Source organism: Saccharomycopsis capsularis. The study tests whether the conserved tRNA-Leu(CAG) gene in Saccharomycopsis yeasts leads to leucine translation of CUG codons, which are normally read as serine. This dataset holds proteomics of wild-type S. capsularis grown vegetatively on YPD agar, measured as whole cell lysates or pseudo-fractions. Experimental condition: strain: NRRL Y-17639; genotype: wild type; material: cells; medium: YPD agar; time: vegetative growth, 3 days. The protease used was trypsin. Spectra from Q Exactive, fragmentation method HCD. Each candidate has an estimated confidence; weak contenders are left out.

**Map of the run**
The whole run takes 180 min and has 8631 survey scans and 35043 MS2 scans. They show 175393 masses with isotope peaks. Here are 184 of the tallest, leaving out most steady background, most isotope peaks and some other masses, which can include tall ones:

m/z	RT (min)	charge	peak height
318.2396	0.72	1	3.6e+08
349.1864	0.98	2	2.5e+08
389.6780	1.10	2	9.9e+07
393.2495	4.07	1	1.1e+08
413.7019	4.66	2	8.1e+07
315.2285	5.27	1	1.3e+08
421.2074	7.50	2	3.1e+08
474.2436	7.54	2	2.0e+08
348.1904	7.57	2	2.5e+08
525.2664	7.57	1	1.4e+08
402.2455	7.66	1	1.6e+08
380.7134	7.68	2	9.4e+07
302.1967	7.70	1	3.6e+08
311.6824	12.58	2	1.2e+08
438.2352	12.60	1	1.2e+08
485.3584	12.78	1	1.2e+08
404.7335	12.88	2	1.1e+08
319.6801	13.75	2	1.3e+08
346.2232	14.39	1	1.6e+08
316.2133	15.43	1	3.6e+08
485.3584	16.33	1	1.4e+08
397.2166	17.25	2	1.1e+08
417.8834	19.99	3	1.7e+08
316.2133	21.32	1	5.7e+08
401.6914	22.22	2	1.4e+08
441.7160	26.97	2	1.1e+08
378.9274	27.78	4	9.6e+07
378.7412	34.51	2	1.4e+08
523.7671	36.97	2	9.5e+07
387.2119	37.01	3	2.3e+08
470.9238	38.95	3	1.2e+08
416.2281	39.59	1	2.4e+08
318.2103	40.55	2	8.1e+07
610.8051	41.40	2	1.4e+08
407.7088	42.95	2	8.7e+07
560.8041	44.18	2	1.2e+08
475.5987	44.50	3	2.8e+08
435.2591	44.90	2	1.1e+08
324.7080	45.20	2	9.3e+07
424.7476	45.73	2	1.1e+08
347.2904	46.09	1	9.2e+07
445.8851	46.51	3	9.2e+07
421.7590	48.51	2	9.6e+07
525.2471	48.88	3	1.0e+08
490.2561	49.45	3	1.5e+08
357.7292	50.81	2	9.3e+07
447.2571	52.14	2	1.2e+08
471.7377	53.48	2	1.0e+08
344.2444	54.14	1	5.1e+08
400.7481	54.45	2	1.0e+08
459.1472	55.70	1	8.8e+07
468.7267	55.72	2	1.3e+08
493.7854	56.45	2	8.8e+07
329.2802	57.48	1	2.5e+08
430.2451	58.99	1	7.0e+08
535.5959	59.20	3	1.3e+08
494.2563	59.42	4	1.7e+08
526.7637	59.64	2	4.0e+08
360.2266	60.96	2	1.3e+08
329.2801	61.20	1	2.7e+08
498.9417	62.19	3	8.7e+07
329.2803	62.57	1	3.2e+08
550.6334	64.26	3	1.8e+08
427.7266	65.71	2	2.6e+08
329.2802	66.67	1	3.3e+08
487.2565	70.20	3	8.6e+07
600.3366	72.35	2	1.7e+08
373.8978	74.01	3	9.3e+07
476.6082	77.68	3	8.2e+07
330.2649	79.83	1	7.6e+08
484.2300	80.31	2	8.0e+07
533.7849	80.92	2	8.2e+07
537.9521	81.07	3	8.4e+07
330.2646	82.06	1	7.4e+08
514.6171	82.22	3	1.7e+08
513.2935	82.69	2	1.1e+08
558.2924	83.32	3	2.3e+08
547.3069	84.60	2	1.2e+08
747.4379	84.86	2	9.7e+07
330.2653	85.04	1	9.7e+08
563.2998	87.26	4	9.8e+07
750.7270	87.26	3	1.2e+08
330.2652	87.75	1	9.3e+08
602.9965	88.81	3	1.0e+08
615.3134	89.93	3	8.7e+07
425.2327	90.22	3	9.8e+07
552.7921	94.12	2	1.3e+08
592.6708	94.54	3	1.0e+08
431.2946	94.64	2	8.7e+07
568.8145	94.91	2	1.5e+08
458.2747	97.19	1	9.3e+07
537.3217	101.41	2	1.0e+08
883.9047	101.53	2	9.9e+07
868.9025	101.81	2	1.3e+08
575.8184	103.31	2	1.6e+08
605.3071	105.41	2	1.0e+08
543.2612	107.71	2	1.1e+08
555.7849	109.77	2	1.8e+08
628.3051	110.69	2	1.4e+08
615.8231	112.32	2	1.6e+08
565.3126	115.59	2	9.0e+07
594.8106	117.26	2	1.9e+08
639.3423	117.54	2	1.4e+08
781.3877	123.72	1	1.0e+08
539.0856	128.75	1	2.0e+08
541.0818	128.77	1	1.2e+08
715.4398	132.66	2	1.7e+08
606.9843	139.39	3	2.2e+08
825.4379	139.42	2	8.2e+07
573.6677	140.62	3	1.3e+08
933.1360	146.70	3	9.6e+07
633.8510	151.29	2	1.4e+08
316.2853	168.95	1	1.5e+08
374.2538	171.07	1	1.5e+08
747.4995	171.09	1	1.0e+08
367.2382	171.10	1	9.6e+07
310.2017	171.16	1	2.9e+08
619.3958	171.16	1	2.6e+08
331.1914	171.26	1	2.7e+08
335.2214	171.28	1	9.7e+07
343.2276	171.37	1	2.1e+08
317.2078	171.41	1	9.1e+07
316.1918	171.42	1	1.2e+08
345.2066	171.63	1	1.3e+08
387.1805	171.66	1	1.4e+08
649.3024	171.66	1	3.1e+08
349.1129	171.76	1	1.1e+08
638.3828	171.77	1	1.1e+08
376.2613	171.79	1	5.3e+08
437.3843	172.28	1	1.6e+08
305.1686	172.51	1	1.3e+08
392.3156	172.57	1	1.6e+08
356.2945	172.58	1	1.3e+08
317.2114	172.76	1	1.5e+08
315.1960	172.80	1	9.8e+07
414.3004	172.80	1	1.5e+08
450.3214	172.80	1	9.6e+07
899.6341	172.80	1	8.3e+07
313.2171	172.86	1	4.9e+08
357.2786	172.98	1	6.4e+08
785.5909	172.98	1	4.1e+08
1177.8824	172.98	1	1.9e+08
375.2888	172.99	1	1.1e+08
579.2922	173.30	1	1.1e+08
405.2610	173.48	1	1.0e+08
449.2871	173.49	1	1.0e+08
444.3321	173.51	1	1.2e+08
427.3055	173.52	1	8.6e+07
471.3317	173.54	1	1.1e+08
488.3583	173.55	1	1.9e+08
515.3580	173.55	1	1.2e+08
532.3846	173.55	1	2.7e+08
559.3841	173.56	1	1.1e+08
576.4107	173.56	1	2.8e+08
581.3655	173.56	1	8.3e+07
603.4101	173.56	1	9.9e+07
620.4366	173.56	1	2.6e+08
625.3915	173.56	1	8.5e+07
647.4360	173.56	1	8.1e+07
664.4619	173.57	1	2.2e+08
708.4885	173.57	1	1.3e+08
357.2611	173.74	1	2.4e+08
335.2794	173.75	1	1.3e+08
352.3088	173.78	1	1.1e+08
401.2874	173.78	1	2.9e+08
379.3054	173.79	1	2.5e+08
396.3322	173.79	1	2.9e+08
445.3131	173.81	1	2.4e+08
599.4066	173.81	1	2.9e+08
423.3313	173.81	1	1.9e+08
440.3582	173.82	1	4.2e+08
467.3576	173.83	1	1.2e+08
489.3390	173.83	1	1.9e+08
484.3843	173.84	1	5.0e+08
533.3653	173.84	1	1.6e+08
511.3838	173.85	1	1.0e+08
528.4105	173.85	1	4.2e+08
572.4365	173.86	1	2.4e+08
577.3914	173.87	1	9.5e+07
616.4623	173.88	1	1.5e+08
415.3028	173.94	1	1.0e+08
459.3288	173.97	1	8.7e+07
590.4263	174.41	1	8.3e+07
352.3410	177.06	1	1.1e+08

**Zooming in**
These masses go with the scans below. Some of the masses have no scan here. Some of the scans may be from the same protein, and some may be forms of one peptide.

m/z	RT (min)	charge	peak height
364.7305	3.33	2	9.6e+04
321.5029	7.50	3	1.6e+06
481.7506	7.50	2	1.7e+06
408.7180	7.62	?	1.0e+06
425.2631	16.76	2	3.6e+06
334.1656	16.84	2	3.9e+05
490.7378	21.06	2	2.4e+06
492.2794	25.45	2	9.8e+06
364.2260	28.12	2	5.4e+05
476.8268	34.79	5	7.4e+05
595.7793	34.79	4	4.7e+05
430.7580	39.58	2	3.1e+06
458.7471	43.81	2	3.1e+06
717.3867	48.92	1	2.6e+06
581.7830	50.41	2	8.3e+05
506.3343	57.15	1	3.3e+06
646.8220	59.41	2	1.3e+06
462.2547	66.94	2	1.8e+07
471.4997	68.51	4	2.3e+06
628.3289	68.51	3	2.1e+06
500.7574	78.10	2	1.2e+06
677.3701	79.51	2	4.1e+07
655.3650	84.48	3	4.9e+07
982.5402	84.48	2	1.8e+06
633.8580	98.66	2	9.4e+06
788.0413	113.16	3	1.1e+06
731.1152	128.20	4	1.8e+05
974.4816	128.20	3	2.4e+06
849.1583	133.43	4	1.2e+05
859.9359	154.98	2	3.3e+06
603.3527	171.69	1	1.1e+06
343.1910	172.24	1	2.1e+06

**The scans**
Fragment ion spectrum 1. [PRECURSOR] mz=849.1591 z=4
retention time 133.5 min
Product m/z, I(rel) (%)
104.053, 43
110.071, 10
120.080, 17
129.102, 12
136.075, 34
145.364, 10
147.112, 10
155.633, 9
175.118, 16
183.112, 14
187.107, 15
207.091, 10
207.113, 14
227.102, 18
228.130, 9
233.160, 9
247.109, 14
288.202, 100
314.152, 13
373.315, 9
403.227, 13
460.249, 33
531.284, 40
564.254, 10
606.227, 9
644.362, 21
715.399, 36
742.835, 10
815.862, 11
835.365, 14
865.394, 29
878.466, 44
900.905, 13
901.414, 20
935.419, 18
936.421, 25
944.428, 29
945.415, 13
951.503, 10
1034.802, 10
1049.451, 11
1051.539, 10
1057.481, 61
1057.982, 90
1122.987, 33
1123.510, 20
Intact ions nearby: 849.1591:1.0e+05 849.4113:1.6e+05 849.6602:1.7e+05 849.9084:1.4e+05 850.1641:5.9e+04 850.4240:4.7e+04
Possible peptides:
  NFTSRNDGNPATHAFVASPEMVTAYAIAGDLR, strong
From: Aconitate hydratase, mitochondrial (DASC09_030410, A0AAV5QMB7, Saccharomycopsis crataegensis)
Peak annotations: imm(M) at 104.053; imm(H) at 110.071; imm(F) at 120.080; imm(Y) at 136.075; y1 at 175.118; internal-PE at 227.102; y2 at 288.202; y3 at 403.227; y4 at 460.249; y5 at 531.284; y6 at 644.362; y7 at 715.399; b15++ at 815.862; b7 at 835.365; b16++ at 865.394; y8 at 878.466; b17++ at 900.905; b17++ iso1 at 901.414; b18-H2O++ at 935.419; b18++ at 944.428; b20++ at 1057.481; b20++ iso1 at 1057.982; b21++ at 1122.987

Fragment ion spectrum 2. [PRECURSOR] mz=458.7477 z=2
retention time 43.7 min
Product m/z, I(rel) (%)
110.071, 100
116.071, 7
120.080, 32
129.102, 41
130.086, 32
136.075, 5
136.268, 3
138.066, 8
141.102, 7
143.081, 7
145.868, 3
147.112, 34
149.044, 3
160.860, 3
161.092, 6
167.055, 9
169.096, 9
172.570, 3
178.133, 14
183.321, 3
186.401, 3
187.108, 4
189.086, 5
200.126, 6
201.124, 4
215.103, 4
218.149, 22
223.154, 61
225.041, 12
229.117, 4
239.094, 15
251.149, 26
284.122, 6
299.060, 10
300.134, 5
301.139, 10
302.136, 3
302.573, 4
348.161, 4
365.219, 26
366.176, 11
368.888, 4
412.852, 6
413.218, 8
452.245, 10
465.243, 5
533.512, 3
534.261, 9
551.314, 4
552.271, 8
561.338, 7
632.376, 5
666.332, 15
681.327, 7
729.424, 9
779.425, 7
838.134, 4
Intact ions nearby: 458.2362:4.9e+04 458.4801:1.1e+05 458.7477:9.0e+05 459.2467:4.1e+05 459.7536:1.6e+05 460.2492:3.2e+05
Possible peptides:
  HIDVSFAK, very strong
From: L8 (DASC09_048840, A0AAV5QSU0, Saccharomycopsis crataegensis)
Peak annotations: imm(H) at 110.071; imm(F) at 120.080; y1-H2O at 129.102; y1-NH3 at 130.086; y1 at 147.112; internal-VS-H2O at 169.096; internal-VS at 187.108; y2-NH3 at 201.124; internal-DV at 215.103; y2 at 218.149; a2 at 223.154; internal-ID at 229.117; b2 at 251.149; b3-H2O at 348.161; y3 at 365.219; b3 at 366.176; y4 at 452.245; b4 at 465.243; b5-H2O at 534.261; y5 at 551.314; b5 at 552.271; b6-H2O at 681.327; y7 at 779.425

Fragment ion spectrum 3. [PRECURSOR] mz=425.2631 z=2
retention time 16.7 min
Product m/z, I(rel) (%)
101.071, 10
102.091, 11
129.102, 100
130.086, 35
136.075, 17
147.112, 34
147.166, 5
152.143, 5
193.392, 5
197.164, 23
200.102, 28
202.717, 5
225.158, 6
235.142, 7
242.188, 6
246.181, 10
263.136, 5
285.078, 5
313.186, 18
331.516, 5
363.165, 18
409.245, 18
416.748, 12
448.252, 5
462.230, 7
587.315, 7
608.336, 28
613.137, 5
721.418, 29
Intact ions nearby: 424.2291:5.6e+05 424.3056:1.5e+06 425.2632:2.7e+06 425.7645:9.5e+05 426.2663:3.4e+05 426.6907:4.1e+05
Possible peptides:
  KLAQYVK, very strong
From: Lipid-binding protein (DASC09_013650, A0AAV5QI27, Saccharomycopsis crataegensis)
Peak annotations: imm(Q) at 101.071; y1-H2O at 129.102; y1-NH3 at 130.086; imm(Y) at 136.075; y1 at 147.112; internal-AQ at 200.102; b2-NH3 at 225.158; b2 at 242.188; y2 at 246.181; internal-LAQ at 313.186; internal-AQY at 363.165; y3 at 409.245; precursor-NH3++ at 416.748; internal-AQYV at 462.230; b5-NH3 at 587.315; y5 at 608.336; y6 at 721.418

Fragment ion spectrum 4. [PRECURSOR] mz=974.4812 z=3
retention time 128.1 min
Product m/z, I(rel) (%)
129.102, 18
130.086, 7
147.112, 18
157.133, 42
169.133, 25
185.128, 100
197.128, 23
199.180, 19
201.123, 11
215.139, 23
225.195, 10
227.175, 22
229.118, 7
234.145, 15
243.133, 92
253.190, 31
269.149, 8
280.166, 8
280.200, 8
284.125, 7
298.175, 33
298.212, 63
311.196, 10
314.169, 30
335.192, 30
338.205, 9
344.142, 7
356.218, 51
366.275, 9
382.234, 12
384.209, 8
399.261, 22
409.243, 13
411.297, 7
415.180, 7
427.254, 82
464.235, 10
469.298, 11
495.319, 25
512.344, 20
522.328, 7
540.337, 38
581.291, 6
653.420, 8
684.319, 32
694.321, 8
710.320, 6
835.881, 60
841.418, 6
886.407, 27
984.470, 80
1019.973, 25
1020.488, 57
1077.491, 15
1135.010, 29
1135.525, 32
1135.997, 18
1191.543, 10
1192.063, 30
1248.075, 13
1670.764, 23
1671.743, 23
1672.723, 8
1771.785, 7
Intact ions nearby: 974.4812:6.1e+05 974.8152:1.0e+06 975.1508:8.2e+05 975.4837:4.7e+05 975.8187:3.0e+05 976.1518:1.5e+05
Possible peptides:
  ALLELLDDAPVTPGETRPAYDGYETSK, very strong
From: Lipid-binding protein (DASC09_013650, A0AAV5QI27, Saccharomycopsis crataegensis)
Peak annotations: y1-H2O at 129.102; y1-NH3 at 130.086; y1 at 147.112; a2 at 157.133; internal-PV-CO at 169.133; b2 at 185.128; internal-PV at 197.128; internal-LL-CO at 199.180; internal-VT at 201.123; internal-LE-CO at 215.139; internal-LL at 227.175; internal-LD at 229.118; y2 at 234.145; internal-LE at 243.133; internal-PVT-H2O at 280.166; b3-H2O at 280.200; internal-DAP at 284.125; internal-PVT at 298.175; b3 at 298.212; y3 at 335.192; internal-LLE-H2O at 338.205; internal-LDD at 344.142; internal-LLE at 356.218; a4 at 399.261; b4-H2O at 409.243; internal-LDDA at 415.180; b4 at 427.254; y4 at 464.235; internal-LLEL at 469.298; a5 at 512.344; b5-H2O at 522.328; b5 at 540.337; internal-PVTPGE at 581.291; b6 at 653.420; y6 at 684.319; y12++ at 694.321; y15++ at 835.881; y16++ at 886.407; y18++ at 984.470; y19++ at 1019.973; y20++ at 1077.491; y21++ at 1135.010; y22++ at 1191.543; y15 at 1670.764; y16 at 1771.785

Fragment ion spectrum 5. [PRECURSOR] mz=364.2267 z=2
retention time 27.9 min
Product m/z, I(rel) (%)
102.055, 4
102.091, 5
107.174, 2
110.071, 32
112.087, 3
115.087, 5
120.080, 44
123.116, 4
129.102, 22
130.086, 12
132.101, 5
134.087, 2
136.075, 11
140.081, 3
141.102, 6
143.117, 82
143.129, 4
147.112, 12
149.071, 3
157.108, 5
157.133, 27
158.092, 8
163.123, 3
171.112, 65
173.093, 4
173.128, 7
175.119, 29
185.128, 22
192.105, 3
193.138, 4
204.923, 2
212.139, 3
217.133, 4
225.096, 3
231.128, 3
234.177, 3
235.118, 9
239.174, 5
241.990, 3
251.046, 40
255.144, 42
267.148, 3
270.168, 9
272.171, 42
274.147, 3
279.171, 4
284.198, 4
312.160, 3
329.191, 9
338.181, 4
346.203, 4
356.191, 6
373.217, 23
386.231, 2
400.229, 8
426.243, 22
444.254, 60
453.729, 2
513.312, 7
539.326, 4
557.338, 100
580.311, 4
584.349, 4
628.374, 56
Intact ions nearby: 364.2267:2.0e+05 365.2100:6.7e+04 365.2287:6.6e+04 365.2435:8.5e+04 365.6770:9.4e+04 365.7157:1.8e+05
Possible peptides:
  VALATPR, very strong
From: Ngr1 protein (DASC09_001330, A0AAV5QDF3, Saccharomycopsis crataegensis)
Peak annotations: imm(R-NH3) at 112.087; a2 at 143.117; y1-H2O at 157.108; internal-AL-CO at 157.133; y1-NH3 at 158.092; b2 at 171.112; internal-AT at 173.093; y1 at 175.119; internal-AL at 185.128; y2-NH3 at 255.144; y5-H2O++ at 270.168; y2 at 272.171; y5++ at 279.171; b3 at 284.198; y3-NH3 at 356.191; y3 at 373.217; y4-H2O at 426.243; y4 at 444.254; y5-H2O at 539.326; y5 at 557.338; y6 at 628.374

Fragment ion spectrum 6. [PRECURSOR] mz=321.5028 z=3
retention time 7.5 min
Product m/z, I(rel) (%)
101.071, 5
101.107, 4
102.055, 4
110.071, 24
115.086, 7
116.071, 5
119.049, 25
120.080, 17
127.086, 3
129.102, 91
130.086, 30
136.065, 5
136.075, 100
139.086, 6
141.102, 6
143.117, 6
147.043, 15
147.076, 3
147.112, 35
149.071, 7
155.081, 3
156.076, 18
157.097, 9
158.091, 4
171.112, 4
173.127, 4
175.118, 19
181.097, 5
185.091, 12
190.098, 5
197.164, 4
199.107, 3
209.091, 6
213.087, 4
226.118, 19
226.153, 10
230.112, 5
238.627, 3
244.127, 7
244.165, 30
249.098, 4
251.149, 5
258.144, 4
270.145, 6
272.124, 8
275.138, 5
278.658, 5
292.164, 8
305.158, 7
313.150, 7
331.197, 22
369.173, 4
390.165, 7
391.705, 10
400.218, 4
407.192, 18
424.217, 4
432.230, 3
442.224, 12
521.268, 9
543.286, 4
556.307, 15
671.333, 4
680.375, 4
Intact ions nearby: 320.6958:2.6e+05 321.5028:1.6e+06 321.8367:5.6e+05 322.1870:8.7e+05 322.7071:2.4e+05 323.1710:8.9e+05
Possible peptides:
  YKDPQSPK, very strong
From: Lipid-binding protein (DASC09_013650, A0AAV5QI27, Saccharomycopsis crataegensis)
Peak annotations: imm(Q) at 101.071; imm(K) at 101.107; y1-H2O at 129.102; y1-NH3 at 130.086; imm(Y) at 136.075; y1 at 147.112; y3-H2O++ at 157.097; internal-SP at 185.091; internal-DP at 213.087; internal-PQ at 226.118; y2-H2O at 226.153; internal-KD at 244.127; y2 at 244.165; y5-NH3++ at 270.145; b2-NH3 at 275.138; y5++ at 278.658; b2 at 292.164; internal-PQS at 313.150; y3 at 331.197; b3-NH3 at 390.165; y7-NH3++ at 391.705; y7++ at 400.218; b3 at 407.192; y4-NH3 at 442.224; y5 at 556.307; y6 at 671.333

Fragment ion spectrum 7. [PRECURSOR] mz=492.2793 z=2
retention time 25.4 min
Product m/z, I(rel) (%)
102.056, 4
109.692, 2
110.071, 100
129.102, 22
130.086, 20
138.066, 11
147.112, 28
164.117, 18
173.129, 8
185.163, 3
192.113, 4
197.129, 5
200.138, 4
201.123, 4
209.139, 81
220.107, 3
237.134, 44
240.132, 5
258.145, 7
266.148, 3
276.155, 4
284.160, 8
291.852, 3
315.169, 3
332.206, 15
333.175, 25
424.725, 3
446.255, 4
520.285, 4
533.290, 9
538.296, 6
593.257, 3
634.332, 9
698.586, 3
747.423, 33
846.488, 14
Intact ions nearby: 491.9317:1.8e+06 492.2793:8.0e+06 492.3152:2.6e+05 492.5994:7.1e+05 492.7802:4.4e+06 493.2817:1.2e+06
Possible peptides:
  HVLTSIGEK, very strong
From: Calmodulin (DASC09_054460, A0AAV5QUC5, Saccharomycopsis crataegensis)
Peak annotations: imm(E) at 102.056; imm(H) at 110.071; y1-H2O at 129.102; y1-NH3 at 130.086; y1 at 147.112; internal-SI-CO at 173.129; internal-SI at 201.123; a2 at 209.139; b2 at 237.134; y2-H2O at 258.145; y2 at 276.155; b3-H2O at 332.206; y3 at 333.175; y4 at 446.255; b5-H2O at 520.285; y5 at 533.290; b5 at 538.296; y6 at 634.332; y7 at 747.423; y8 at 846.488

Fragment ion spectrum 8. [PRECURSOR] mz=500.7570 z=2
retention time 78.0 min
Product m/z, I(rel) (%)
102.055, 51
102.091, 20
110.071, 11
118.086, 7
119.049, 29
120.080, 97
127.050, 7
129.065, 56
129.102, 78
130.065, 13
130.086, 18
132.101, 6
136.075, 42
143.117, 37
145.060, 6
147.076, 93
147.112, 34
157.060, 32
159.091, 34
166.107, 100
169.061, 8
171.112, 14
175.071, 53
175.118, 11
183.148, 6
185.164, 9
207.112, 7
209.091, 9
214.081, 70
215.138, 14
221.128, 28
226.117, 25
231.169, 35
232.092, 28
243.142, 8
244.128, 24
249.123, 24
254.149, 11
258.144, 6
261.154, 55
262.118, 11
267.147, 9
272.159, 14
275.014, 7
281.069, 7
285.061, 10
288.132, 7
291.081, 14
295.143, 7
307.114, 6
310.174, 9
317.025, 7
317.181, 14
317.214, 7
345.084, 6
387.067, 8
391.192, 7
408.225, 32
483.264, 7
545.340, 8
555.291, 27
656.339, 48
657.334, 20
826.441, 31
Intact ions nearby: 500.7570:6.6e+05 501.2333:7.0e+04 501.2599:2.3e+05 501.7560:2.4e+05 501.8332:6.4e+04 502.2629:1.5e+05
Possible peptides:
  SSGLTFFNK, very strong
From: Endonuclease (DASC09_031080, A0AAV5QLX7, Saccharomycopsis crataegensis)
Peak annotations: imm(F) at 120.080; internal-SG-H2O at 127.050; y1-H2O at 129.102; y1-NH3 at 130.086; internal-GL-CO at 143.117; internal-SG at 145.060; a2 at 147.076; y1 at 147.112; b2-H2O at 157.060; internal-GL at 171.112; b2 at 175.071; b3-H2O at 214.081; internal-LT at 215.138; internal-TF-CO at 221.128; b3 at 232.092; y2-H2O at 243.142; y2-NH3 at 244.128; internal-TF at 249.123; internal-GLT-H2O at 254.149; internal-SGL at 258.144; y2 at 261.154; internal-FN at 262.118; internal-FF-CO at 267.147; internal-GLT at 272.159; internal-FF at 295.143; y3-NH3 at 391.192; y3 at 408.225; y4 at 555.291; y5 at 656.339; y7 at 826.441

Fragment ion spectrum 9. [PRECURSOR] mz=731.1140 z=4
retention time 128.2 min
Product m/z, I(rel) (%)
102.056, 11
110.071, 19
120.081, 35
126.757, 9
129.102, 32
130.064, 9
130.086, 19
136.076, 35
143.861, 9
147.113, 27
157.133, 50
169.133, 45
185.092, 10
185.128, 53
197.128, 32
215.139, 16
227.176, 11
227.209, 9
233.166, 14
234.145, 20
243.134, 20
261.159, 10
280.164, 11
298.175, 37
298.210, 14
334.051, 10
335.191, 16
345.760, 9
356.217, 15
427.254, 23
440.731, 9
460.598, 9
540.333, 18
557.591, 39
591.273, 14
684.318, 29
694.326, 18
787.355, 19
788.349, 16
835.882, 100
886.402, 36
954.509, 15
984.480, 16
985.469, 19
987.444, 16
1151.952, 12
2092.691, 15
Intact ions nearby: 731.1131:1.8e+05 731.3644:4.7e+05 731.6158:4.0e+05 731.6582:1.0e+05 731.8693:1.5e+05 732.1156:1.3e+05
The same neutral mass as scan 4, in a different charge state and at about the same time. The peaks in common include that scan's y1, y2, y3, y6, y12++, y15++, y16++ and y18++.
Possible peptides:
  ALLELLDDAPVTPGETRPAYDGYETSK, very strong
From: Lipid-binding protein (DASC09_013650, A0AAV5QI27, Saccharomycopsis crataegensis)
Peak annotations: imm(E) at 102.056; y1-H2O at 129.102; y1-NH3 at 130.086; imm(Y) at 136.076; y1 at 147.113; a2 at 157.133; internal-PV-CO at 169.133; b2 at 185.128; internal-PV at 197.128; internal-LE-CO at 215.139; internal-LL at 227.176; y2 at 234.145; internal-LE at 243.134; internal-PVT-H2O at 280.164; internal-PVT at 298.175; b3 at 298.210; y3 at 335.191; internal-LLE at 356.217; b4 at 427.254; b5 at 540.333; y15+++ at 557.591; y16+++ at 591.273; y6 at 684.318; y12++ at 694.326; y14++ at 787.355; y15++ at 835.882; y16++ at 886.402; b9 at 954.509; y18++ at 984.480

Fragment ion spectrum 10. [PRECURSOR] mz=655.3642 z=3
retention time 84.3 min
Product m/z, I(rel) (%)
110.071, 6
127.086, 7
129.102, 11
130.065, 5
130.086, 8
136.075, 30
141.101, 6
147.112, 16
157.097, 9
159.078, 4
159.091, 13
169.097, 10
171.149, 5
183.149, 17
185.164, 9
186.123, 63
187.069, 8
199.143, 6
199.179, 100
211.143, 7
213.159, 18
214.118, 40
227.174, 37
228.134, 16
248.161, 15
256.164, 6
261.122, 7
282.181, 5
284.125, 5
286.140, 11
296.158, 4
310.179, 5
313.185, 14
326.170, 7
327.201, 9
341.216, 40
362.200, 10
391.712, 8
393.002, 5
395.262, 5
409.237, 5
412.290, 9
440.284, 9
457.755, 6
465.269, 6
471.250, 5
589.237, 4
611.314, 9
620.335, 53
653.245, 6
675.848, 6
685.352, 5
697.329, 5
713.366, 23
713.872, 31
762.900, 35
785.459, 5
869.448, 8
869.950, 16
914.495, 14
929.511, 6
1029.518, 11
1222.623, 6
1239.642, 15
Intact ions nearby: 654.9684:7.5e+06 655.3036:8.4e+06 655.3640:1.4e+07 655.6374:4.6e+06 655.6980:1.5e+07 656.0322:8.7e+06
Possible peptides:
  IINVVGEPIDERGPINTK, very strong
From: ATP synthase subunit beta (DASC09_041120, A0AAV5QQN3, Saccharomycopsis crataegensis)
Peak annotations: y1-H2O at 129.102; y1-NH3 at 130.086; y1 at 147.112; internal-VG at 157.097; internal-VV-CO at 171.149; internal-PI-CO at 183.149; internal-NV-CO at 186.123; internal-GE at 187.069; internal-VV at 199.143; a2 at 199.179; internal-PI at 211.143; internal-NV at 214.118; b2 at 227.174; internal-IN at 228.134; y2 at 248.161; internal-VVG at 256.164; internal-GEP at 284.125; internal-VGE at 286.140; internal-NVV at 313.185; internal-PID at 326.170; internal-INV at 327.201; b3 at 341.216; y3 at 362.200; a4 at 412.290; b4 at 440.284; y8++ at 457.755; internal-PIDER at 611.314; y11++ at 620.335; y12-H2O++ at 675.848; y13++ at 713.366; y13++ iso1 at 713.872; y14++ at 762.900; y7 at 785.459; y16++ at 869.448; y16++ iso1 at 869.950; y8 at 914.495; y9 at 1029.518; y11-NH3 at 1222.623

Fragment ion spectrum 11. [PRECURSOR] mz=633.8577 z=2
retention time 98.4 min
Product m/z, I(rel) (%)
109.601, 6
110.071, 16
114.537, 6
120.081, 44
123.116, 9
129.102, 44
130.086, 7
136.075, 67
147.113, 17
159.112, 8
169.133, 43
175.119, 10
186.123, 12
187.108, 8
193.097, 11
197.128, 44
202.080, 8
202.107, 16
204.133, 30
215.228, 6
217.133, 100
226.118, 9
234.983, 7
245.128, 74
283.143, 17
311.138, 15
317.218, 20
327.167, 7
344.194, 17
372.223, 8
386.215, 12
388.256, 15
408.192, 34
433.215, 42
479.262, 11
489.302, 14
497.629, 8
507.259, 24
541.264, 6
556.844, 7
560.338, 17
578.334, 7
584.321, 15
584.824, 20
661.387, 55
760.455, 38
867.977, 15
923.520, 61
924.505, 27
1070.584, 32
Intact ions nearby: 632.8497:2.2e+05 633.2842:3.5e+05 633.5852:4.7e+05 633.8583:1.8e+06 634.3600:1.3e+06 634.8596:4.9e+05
Possible peptides:
  VPFYVTATALGK, very strong
From: L-lactate dehydrogenase (cytochrome) (DASC09_058050, A0AAV5QVC4, Saccharomycopsis crataegensis)
Peak annotations: imm(F) at 120.081; y1-H2O at 129.102; y1-NH3 at 130.086; imm(Y) at 136.075; y1 at 147.113; a2 at 169.133; y2-H2O at 186.123; y2-NH3 at 187.108; b2 at 197.128; y2 at 204.133; internal-PF-CO at 217.133; internal-PF at 245.128; internal-FY-CO at 283.143; internal-FY at 311.138; y3 at 317.218; b3 at 344.194; y4 at 388.256; internal-PFY at 408.192; a4 at 479.262; y5 at 489.302; b4 at 507.259; y6 at 560.338; y11++ at 584.321; y11++ iso1 at 584.824; y7 at 661.387; y8 at 760.455; y9 at 923.520; y10 at 1070.584

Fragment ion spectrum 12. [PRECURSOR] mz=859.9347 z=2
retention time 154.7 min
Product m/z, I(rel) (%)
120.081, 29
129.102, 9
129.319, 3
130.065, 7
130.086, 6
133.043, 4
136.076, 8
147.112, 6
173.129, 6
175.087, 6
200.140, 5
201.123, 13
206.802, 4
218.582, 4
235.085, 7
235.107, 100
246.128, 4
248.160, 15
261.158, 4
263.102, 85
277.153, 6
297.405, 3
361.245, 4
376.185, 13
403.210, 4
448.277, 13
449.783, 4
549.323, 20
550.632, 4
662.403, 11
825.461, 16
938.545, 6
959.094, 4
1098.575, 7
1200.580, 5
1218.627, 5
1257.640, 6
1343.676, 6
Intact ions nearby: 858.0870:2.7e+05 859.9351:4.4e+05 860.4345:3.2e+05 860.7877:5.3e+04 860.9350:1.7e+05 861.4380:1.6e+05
Possible peptides:
  DFLSGTC[+57.0215]LYLTSLTK, very strong
From: Mannose-1-phosphate guanyltransferase (DASC09_063360, A0AAV5QVR3, Saccharomycopsis crataegensis)
Peak annotations: imm(F) at 120.081; y1-H2O at 129.102; y1-NH3 at 130.086; imm(C(cam)) at 133.043; imm(Y) at 136.076; y1 at 147.112; internal-LS-CO at 173.129; internal-LS at 201.123; a2 at 235.107; y2 at 248.160; internal-FL at 261.158; b2 at 263.102; internal-LY at 277.153; y3 at 361.245; b3 at 376.185; y4 at 448.277; y5 at 549.323; y6 at 662.403; y7 at 825.461; y8 at 938.545; y9 at 1098.575; y12 at 1343.676

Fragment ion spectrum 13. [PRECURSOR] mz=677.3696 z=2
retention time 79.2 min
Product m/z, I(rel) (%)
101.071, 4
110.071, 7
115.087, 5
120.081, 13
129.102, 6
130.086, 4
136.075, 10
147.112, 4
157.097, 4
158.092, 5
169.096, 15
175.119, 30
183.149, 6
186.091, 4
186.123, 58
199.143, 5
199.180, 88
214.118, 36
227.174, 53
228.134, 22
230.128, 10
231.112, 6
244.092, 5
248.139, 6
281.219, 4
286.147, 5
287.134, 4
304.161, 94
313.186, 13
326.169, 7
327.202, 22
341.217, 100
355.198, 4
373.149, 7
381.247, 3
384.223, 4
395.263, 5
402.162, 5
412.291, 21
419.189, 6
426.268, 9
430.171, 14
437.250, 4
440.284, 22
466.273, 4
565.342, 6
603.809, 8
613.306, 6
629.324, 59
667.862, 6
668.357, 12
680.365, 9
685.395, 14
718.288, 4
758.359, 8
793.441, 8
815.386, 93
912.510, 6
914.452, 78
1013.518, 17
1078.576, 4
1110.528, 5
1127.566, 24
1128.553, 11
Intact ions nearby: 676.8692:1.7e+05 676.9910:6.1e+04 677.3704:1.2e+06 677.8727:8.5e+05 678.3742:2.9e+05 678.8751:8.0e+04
Against scan 10, the neutral mass is about 610.35 Da lighter. Shared peaks include scan 10's b2, b3 and b4. Moved by the same mass: that scan's y7 to 175.119 (y1 here).
Possible peptides:
  IINVVGEPIDER, very strong
From: ATP synthase subunit beta (DASC09_041120, A0AAV5QQN3, Saccharomycopsis crataegensis)
Peak annotations: internal-VG-CO at 129.102; internal-VG at 157.097; y1-NH3 at 158.092; y1 at 175.119; internal-NV-CO at 186.123; internal-VV at 199.143; a2 at 199.180; internal-NV at 214.118; b2 at 227.174; internal-IN at 228.134; y2-H2O at 286.147; y2-NH3 at 287.134; y2 at 304.161; internal-NVV at 313.186; internal-PID at 326.169; internal-INV at 327.202; b3 at 341.217; y3-NH3 at 402.162; a4 at 412.291; y3 at 419.189; internal-INVV at 426.268; b4 at 440.284; y5 at 629.324; precursor-H2O++ at 668.357; y6 at 758.359; y7 at 815.386; y8 at 914.452; y9 at 1013.518; y10-NH3 at 1110.528; y10 at 1127.566

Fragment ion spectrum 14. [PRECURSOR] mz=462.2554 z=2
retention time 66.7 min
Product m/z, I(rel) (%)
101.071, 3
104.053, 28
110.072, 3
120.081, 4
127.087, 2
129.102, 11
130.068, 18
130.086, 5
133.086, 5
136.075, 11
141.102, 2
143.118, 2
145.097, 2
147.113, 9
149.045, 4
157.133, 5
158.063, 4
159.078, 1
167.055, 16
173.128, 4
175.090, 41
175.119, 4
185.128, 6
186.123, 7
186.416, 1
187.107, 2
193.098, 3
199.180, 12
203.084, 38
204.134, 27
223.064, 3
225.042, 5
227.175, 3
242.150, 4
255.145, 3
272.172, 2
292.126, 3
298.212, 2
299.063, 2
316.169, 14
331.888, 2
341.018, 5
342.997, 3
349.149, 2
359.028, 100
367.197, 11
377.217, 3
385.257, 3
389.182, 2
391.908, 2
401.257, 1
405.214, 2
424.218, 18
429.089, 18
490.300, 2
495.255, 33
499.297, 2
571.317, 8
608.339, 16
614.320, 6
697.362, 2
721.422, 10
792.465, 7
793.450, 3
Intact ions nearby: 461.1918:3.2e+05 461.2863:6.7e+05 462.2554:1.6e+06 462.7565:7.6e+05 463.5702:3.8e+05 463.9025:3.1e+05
Possible peptides:
  MALIAGYGK, very strong
From: Lipid-binding protein (DASC09_013650, A0AAV5QI27, Saccharomycopsis crataegensis)
Peak annotations: imm(M) at 104.053; y1-H2O at 129.102; y1-NH3 at 130.086; imm(Y) at 136.075; y1 at 147.113; internal-AL-CO at 157.133; a2 at 175.090; internal-AL at 185.128; y2-H2O at 186.123; y2-NH3 at 187.107; internal-LI-CO at 199.180; b2 at 203.084; y2 at 204.134; internal-LI at 227.175; internal-IAG at 242.150; internal-AGY at 292.126; internal-ALI at 298.212; b3 at 316.169; internal-AGYG at 349.149; y3 at 367.197; internal-IAGY at 405.214; y4 at 424.218; y5 at 495.255; y6 at 608.339; y7 at 721.422; y8 at 792.465

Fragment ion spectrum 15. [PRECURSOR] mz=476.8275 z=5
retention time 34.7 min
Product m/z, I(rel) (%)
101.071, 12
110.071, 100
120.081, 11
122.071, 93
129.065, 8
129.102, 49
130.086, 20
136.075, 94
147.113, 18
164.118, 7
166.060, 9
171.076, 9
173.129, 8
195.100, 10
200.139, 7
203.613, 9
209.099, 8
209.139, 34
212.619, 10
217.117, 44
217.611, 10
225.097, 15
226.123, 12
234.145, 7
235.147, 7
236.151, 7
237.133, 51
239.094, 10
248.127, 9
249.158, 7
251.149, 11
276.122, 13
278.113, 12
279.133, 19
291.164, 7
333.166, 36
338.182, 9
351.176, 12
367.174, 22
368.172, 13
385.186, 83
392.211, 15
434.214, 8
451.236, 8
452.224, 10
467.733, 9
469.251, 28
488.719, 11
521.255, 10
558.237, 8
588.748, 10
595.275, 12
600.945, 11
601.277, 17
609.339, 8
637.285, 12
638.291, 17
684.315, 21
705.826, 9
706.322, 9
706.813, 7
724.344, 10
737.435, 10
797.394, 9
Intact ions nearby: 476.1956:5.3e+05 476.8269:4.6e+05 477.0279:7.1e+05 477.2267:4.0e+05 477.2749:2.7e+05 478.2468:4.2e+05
Possible peptides:
  HVNTQGGYLHSHDHLYETGSK, very strong
From: Dolichyl-phosphate-mannose--protein mannosyltransferase (DASC09_027230, A0AAV5QMK5, Saccharomycopsis crataegensis)
Peak annotations: imm(Q) at 101.071; imm(H) at 110.071; y1-H2O at 129.102; y1-NH3 at 130.086; imm(Y) at 136.075; y1 at 147.113; a2 at 209.139; y2-NH3 at 217.117; b4-H2O++ at 217.611; internal-HS at 225.097; y2 at 234.145; b2 at 237.133; internal-LH at 251.149; internal-GGY at 278.113; y3 at 291.164; b3-H2O at 333.166; internal-LHS at 338.182; b3 at 351.176; y4 at 392.211; b4-H2O at 434.214; b4 at 452.224; y8++ at 467.733; y5 at 521.255; y16+++ at 600.945; y16+++ iso1 at 601.277; y11++ at 637.285; y6 at 684.315; y12++ at 705.826; y12++ iso1 at 706.322; y7 at 797.394

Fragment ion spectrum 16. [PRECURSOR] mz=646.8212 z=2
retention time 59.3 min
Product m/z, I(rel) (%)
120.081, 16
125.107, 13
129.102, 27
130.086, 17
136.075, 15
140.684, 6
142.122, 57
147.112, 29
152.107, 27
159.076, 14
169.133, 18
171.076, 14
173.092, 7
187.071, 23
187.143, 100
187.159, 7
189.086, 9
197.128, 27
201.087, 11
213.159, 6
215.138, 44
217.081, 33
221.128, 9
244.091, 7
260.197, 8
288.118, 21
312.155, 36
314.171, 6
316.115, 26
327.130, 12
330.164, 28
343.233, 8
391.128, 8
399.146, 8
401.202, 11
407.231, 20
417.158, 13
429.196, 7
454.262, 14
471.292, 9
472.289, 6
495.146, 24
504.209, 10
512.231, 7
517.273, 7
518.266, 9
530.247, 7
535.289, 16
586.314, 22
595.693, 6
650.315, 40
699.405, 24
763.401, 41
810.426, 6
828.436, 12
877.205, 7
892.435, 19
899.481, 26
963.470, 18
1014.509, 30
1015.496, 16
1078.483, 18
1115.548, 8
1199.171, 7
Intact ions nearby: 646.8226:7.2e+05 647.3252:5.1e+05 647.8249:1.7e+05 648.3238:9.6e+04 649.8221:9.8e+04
Possible peptides: unknown

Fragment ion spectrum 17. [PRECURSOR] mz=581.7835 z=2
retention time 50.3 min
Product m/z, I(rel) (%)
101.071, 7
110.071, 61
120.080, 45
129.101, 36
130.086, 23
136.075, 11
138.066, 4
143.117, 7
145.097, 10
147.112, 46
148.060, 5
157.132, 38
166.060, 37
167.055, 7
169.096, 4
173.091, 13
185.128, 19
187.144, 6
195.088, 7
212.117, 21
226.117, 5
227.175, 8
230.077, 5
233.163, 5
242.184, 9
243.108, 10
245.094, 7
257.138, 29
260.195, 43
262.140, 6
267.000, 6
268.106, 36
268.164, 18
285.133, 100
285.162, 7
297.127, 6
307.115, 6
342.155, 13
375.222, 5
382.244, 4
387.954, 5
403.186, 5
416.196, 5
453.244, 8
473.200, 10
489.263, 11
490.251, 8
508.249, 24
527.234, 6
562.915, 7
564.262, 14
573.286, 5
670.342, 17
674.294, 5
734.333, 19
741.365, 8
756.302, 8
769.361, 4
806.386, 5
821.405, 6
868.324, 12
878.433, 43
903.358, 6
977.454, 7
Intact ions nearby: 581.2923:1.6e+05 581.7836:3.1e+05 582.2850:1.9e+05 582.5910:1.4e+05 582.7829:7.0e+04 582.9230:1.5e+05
Possible peptides: unassigned

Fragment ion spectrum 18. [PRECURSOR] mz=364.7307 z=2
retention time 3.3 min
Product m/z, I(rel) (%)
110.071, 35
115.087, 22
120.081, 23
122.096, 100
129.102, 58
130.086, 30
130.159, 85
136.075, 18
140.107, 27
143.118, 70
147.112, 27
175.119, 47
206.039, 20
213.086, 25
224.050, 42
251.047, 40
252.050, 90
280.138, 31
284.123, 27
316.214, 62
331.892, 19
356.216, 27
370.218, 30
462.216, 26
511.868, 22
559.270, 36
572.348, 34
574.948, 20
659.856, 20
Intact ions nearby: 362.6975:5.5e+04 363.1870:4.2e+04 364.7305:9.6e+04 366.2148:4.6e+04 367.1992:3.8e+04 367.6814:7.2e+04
Possible peptides: no confident match

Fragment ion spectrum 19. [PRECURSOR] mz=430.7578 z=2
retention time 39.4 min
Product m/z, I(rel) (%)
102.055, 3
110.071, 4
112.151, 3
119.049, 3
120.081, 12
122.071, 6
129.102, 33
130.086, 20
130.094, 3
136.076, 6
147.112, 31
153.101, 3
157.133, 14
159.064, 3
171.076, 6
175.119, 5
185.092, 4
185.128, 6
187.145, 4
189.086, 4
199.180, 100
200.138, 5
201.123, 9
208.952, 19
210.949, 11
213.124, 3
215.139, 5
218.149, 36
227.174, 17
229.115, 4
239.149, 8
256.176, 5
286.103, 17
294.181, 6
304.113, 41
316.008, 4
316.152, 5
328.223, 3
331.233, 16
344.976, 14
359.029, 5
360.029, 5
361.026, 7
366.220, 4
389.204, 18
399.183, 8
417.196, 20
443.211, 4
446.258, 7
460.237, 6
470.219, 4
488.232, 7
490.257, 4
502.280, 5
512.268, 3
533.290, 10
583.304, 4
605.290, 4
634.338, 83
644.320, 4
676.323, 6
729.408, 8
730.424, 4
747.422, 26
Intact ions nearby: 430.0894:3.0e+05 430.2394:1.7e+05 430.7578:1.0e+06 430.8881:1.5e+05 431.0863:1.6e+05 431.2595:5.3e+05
Possible peptides:
  ILTSDIAK, very strong
From: Proteasome core particle subunit alpha 2 (DASC09_019060, A0AAV5QIS3, Saccharomycopsis crataegensis)
Peak annotations: y1-H2O at 129.102; y1-NH3 at 130.086; y1 at 147.112; internal-IA-CO at 157.133; internal-TS-H2O at 171.076; internal-IA at 185.128; internal-LT-CO at 187.145; internal-TS at 189.086; a2 at 199.180; y2-H2O at 200.138; y2-NH3 at 201.123; internal-LT at 215.139; y2 at 218.149; b2 at 227.174; internal-DI at 229.115; internal-TSD-H2O at 286.103; internal-TSD at 304.113; b3 at 328.223; y3 at 331.233; internal-LTSD at 417.196; y4 at 446.258; b5-H2O at 512.268; y5 at 533.290; y6 at 634.338; y7-H2O at 729.408; y7 at 747.422

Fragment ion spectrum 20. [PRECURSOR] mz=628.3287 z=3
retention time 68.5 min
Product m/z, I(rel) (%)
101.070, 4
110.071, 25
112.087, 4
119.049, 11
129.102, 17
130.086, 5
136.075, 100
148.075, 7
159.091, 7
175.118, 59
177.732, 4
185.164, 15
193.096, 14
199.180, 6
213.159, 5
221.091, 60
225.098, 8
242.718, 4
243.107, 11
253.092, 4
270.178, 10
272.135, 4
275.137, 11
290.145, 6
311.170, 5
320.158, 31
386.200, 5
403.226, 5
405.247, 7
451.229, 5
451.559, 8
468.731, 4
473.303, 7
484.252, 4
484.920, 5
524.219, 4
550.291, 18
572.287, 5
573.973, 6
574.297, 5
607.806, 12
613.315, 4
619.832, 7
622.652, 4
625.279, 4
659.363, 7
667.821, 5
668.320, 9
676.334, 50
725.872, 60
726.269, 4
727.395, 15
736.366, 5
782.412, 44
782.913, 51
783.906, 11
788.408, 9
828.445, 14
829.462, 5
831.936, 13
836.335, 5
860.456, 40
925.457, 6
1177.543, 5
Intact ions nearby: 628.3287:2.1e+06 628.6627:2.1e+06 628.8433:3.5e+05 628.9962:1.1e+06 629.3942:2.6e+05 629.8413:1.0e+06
Possible peptides:
  YGVIVHDRN[+0.9840]TPNLIDR, very strong
From: Mannose-1-phosphate guanyltransferase (DASC09_063360, A0AAV5QVR3, Saccharomycopsis crataegensis)
Peak annotations: imm(H) at 110.071; imm(R-NH3) at 112.087; imm(Y) at 136.075; y1 at 175.118; internal-VI-CO at 185.164; a2 at 193.096; internal-VI at 213.159; b2 at 221.091; internal-HD-CO at 225.098; internal-HD at 253.092; internal-GVI at 270.178; y2-H2O at 272.135; y2 at 290.145; b3 at 320.158; y3-NH3 at 386.200; y3 at 403.226; internal-HDRN[+0.9840] at 524.219; y9++ at 550.291; y15+++ at 573.973; y10++ at 607.806; y5-NH3 at 613.315; precursor-NH3+++ at 622.652; y11-NH3++ at 667.821; y11++ at 676.334; y12++ at 725.872; y6 at 727.395; y13++ at 782.412; y13++ iso1 at 782.913; b14-H2O++ at 788.408; y7 at 828.445; y14++ at 831.936; y15++ at 860.456; y8-H2O at 925.457

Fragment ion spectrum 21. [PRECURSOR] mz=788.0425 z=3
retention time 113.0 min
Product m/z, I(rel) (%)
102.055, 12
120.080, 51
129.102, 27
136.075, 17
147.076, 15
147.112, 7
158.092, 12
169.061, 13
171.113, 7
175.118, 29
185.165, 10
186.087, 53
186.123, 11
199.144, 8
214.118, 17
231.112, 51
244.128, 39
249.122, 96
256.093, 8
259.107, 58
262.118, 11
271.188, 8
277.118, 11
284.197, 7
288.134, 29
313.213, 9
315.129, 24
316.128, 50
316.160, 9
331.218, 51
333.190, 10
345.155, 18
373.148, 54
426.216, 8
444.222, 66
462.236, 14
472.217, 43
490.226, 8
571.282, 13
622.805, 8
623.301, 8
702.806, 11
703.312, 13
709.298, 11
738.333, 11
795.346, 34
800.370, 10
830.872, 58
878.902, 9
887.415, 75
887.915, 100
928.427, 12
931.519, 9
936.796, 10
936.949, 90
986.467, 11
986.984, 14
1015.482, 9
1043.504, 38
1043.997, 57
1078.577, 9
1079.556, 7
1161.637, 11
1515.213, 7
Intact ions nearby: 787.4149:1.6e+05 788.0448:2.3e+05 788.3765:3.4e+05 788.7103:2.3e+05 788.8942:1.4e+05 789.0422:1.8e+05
Possible peptides:
  EFGGVVLANAC[+57.0215]GPC[+57.0215]IGQWDRR, very strong
From: Aconitate hydratase, mitochondrial (DASC09_030410, A0AAV5QMB7, Saccharomycopsis crataegensis)
Peak annotations: a1 at 102.055; imm(F) at 120.080; y1-NH3 at 158.092; internal-IG at 171.113; y1 at 175.118; internal-AN at 186.087; internal-VV at 199.144; internal-GGV at 214.118; a2 at 249.122; b2-H2O at 259.107; internal-FGG at 262.118; b2 at 277.118; internal-VLA at 284.197; b3-H2O at 316.128; y2 at 331.218; b4-H2O at 373.148; a5 at 462.236; b5-H2O at 472.217; b5 at 490.226; b6-H2O at 571.282; y10++ at 622.805; y10++ iso1 at 623.301; y11++ at 702.806; y11++ iso1 at 703.312; y12++ at 738.333; y13++ at 795.346; y6-NH3 at 800.370; y14++ at 830.872; y15-NH3++ at 878.902; y15++ at 887.415; y15++ iso1 at 887.915; y16-NH3++ at 928.427; y16++ at 936.949; y17++ at 986.467; y19++ at 1043.504; y19++ iso1 at 1043.997

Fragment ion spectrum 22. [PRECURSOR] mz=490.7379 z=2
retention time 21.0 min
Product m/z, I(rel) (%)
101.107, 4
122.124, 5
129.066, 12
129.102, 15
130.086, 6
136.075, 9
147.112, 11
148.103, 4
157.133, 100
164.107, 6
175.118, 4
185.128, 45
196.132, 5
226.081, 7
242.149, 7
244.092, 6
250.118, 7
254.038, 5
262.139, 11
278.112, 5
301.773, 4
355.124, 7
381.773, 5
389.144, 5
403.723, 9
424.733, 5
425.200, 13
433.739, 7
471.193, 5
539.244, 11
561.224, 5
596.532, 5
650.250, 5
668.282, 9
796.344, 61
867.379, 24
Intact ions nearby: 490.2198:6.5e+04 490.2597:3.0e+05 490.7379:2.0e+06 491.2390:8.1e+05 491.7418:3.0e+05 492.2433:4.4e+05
Possible peptides:
  LAQEYNDK, very strong
From: Uncharacterized protein (DASC09_054410, A0AAV5QUA0, Saccharomycopsis crataegensis)
Peak annotations: imm(K) at 101.107; y1-H2O at 129.102; y1-NH3 at 130.086; imm(Y) at 136.075; y1 at 147.112; a2 at 157.133; b2 at 185.128; internal-YN-CO at 250.118; y2 at 262.139; internal-YN at 278.112; b4-NH3 at 425.200; y4 at 539.244; y5 at 668.282; y6 at 796.344; y7 at 867.379

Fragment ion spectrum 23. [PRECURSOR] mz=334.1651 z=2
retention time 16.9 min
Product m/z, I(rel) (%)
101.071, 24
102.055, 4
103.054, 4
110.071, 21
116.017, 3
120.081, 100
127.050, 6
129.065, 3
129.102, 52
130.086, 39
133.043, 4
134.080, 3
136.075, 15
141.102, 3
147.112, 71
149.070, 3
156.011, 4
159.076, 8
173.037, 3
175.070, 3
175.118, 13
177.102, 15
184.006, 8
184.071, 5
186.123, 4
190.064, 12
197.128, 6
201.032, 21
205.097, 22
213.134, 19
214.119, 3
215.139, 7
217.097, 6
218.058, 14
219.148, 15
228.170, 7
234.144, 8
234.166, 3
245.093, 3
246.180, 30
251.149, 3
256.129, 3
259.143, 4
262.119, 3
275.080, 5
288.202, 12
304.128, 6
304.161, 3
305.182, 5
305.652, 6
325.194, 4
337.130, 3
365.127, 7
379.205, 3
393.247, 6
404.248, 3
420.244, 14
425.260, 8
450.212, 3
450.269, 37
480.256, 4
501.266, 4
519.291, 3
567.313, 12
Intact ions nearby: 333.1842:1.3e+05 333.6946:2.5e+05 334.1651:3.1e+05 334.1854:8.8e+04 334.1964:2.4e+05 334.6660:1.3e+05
Possible peptides: no peptide assigned

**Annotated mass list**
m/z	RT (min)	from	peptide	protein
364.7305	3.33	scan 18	unassigned	-
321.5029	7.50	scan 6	YKDPQSPK	Lipid-binding protein (A0AAV5QI27)
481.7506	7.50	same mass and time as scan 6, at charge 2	YKDPQSPK	Lipid-binding protein (A0AAV5QI27)
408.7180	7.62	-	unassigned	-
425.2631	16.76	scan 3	KLAQYVK	Lipid-binding protein (A0AAV5QI27)
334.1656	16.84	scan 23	unassigned	-
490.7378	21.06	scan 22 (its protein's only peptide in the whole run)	LAQEYNDK	Uncharacterized protein (A0AAV5QUA0) (rests on one peptide)
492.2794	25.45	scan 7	HVLTSIGEK	Calmodulin (A0AAV5QUC5)
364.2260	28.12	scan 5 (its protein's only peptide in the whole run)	VALATPR	Ngr1 protein (A0AAV5QDF3) (rests on one peptide)
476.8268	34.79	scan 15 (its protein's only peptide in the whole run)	HVNTQGGYLHSHDHLYETGSK	Dolichyl-phosphate-mannose--protein mannosyltransferase (A0AAV5QMK5) (rests on one peptide)
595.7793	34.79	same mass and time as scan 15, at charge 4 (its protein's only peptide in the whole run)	HVNTQGGYLHSHDHLYETGSK	Dolichyl-phosphate-mannose--protein mannosyltransferase (A0AAV5QMK5) (rests on one peptide)
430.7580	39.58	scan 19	ILTSDIAK	Proteasome core particle subunit alpha 2 (A0AAV5QIS3)
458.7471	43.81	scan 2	HIDVSFAK	L8 (A0AAV5QSU0)
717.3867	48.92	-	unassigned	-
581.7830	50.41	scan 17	unassigned	-
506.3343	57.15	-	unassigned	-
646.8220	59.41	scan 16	unassigned	-
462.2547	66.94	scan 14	MALIAGYGK	Lipid-binding protein (A0AAV5QI27)
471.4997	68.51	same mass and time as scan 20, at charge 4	YGVIVHDRN[+0.9840]TPNLIDR	Mannose-1-phosphate guanyltransferase (A0AAV5QVR3)
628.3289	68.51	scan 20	YGVIVHDRN[+0.9840]TPNLIDR	Mannose-1-phosphate guanyltransferase (A0AAV5QVR3)
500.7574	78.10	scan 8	SSGLTFFNK	Endonuclease (A0AAV5QLX7)
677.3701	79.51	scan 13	IINVVGEPIDER	ATP synthase subunit beta (A0AAV5QQN3)
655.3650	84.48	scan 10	IINVVGEPIDERGPINTK	ATP synthase subunit beta (A0AAV5QQN3)
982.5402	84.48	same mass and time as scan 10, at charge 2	IINVVGEPIDERGPINTK	ATP synthase subunit beta (A0AAV5QQN3)
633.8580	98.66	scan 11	VPFYVTATALGK	L-lactate dehydrogenase (cytochrome) (A0AAV5QVC4)
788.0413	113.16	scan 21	EFGGVVLANAC[+57.0215]GPC[+57.0215]IGQWDRR	Aconitate hydratase, mitochondrial (A0AAV5QMB7)
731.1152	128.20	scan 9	ALLELLDDAPVTPGETRPAYDGYETSK	Lipid-binding protein (A0AAV5QI27)
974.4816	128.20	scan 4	ALLELLDDAPVTPGETRPAYDGYETSK	Lipid-binding protein (A0AAV5QI27)
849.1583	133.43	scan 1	NFTSRNDGNPATHAFVASPEMVTAYAIAGDLR	Aconitate hydratase, mitochondrial (A0AAV5QMB7)
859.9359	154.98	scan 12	DFLSGTC[+57.0215]LYLTSLTK	Mannose-1-phosphate guanyltransferase (A0AAV5QVR3)
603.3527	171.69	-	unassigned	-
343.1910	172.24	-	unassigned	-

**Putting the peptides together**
- Scans 1 and 21: 2 peptides of Aconitate hydratase, mitochondrial (DASC09_030410, A0AAV5QMB7, Saccharomycopsis crataegensis). These scans cover residues 440-460 and 477-508 of its 784 residues.
- Scans 3, 4, 6, 9 and 14: 4 peptides of Lipid-binding protein (DASC09_013650, A0AAV5QI27, Saccharomycopsis crataegensis). These scans cover residues 57-63, 158-165 and 213-248 of its 327 residues.
- Scans 10 and 13: 2 peptides of ATP synthase subunit beta (DASC09_041120, A0AAV5QQN3, Saccharomycopsis crataegensis). These scans cover residues 120-137 of its 503 residues.
- Scans 12 and 20: 2 peptides of Mannose-1-phosphate guanyltransferase (DASC09_063360, A0AAV5QVR3, Saccharomycopsis crataegensis). These scans cover residues 144-159 and 225-239 of its 364 residues.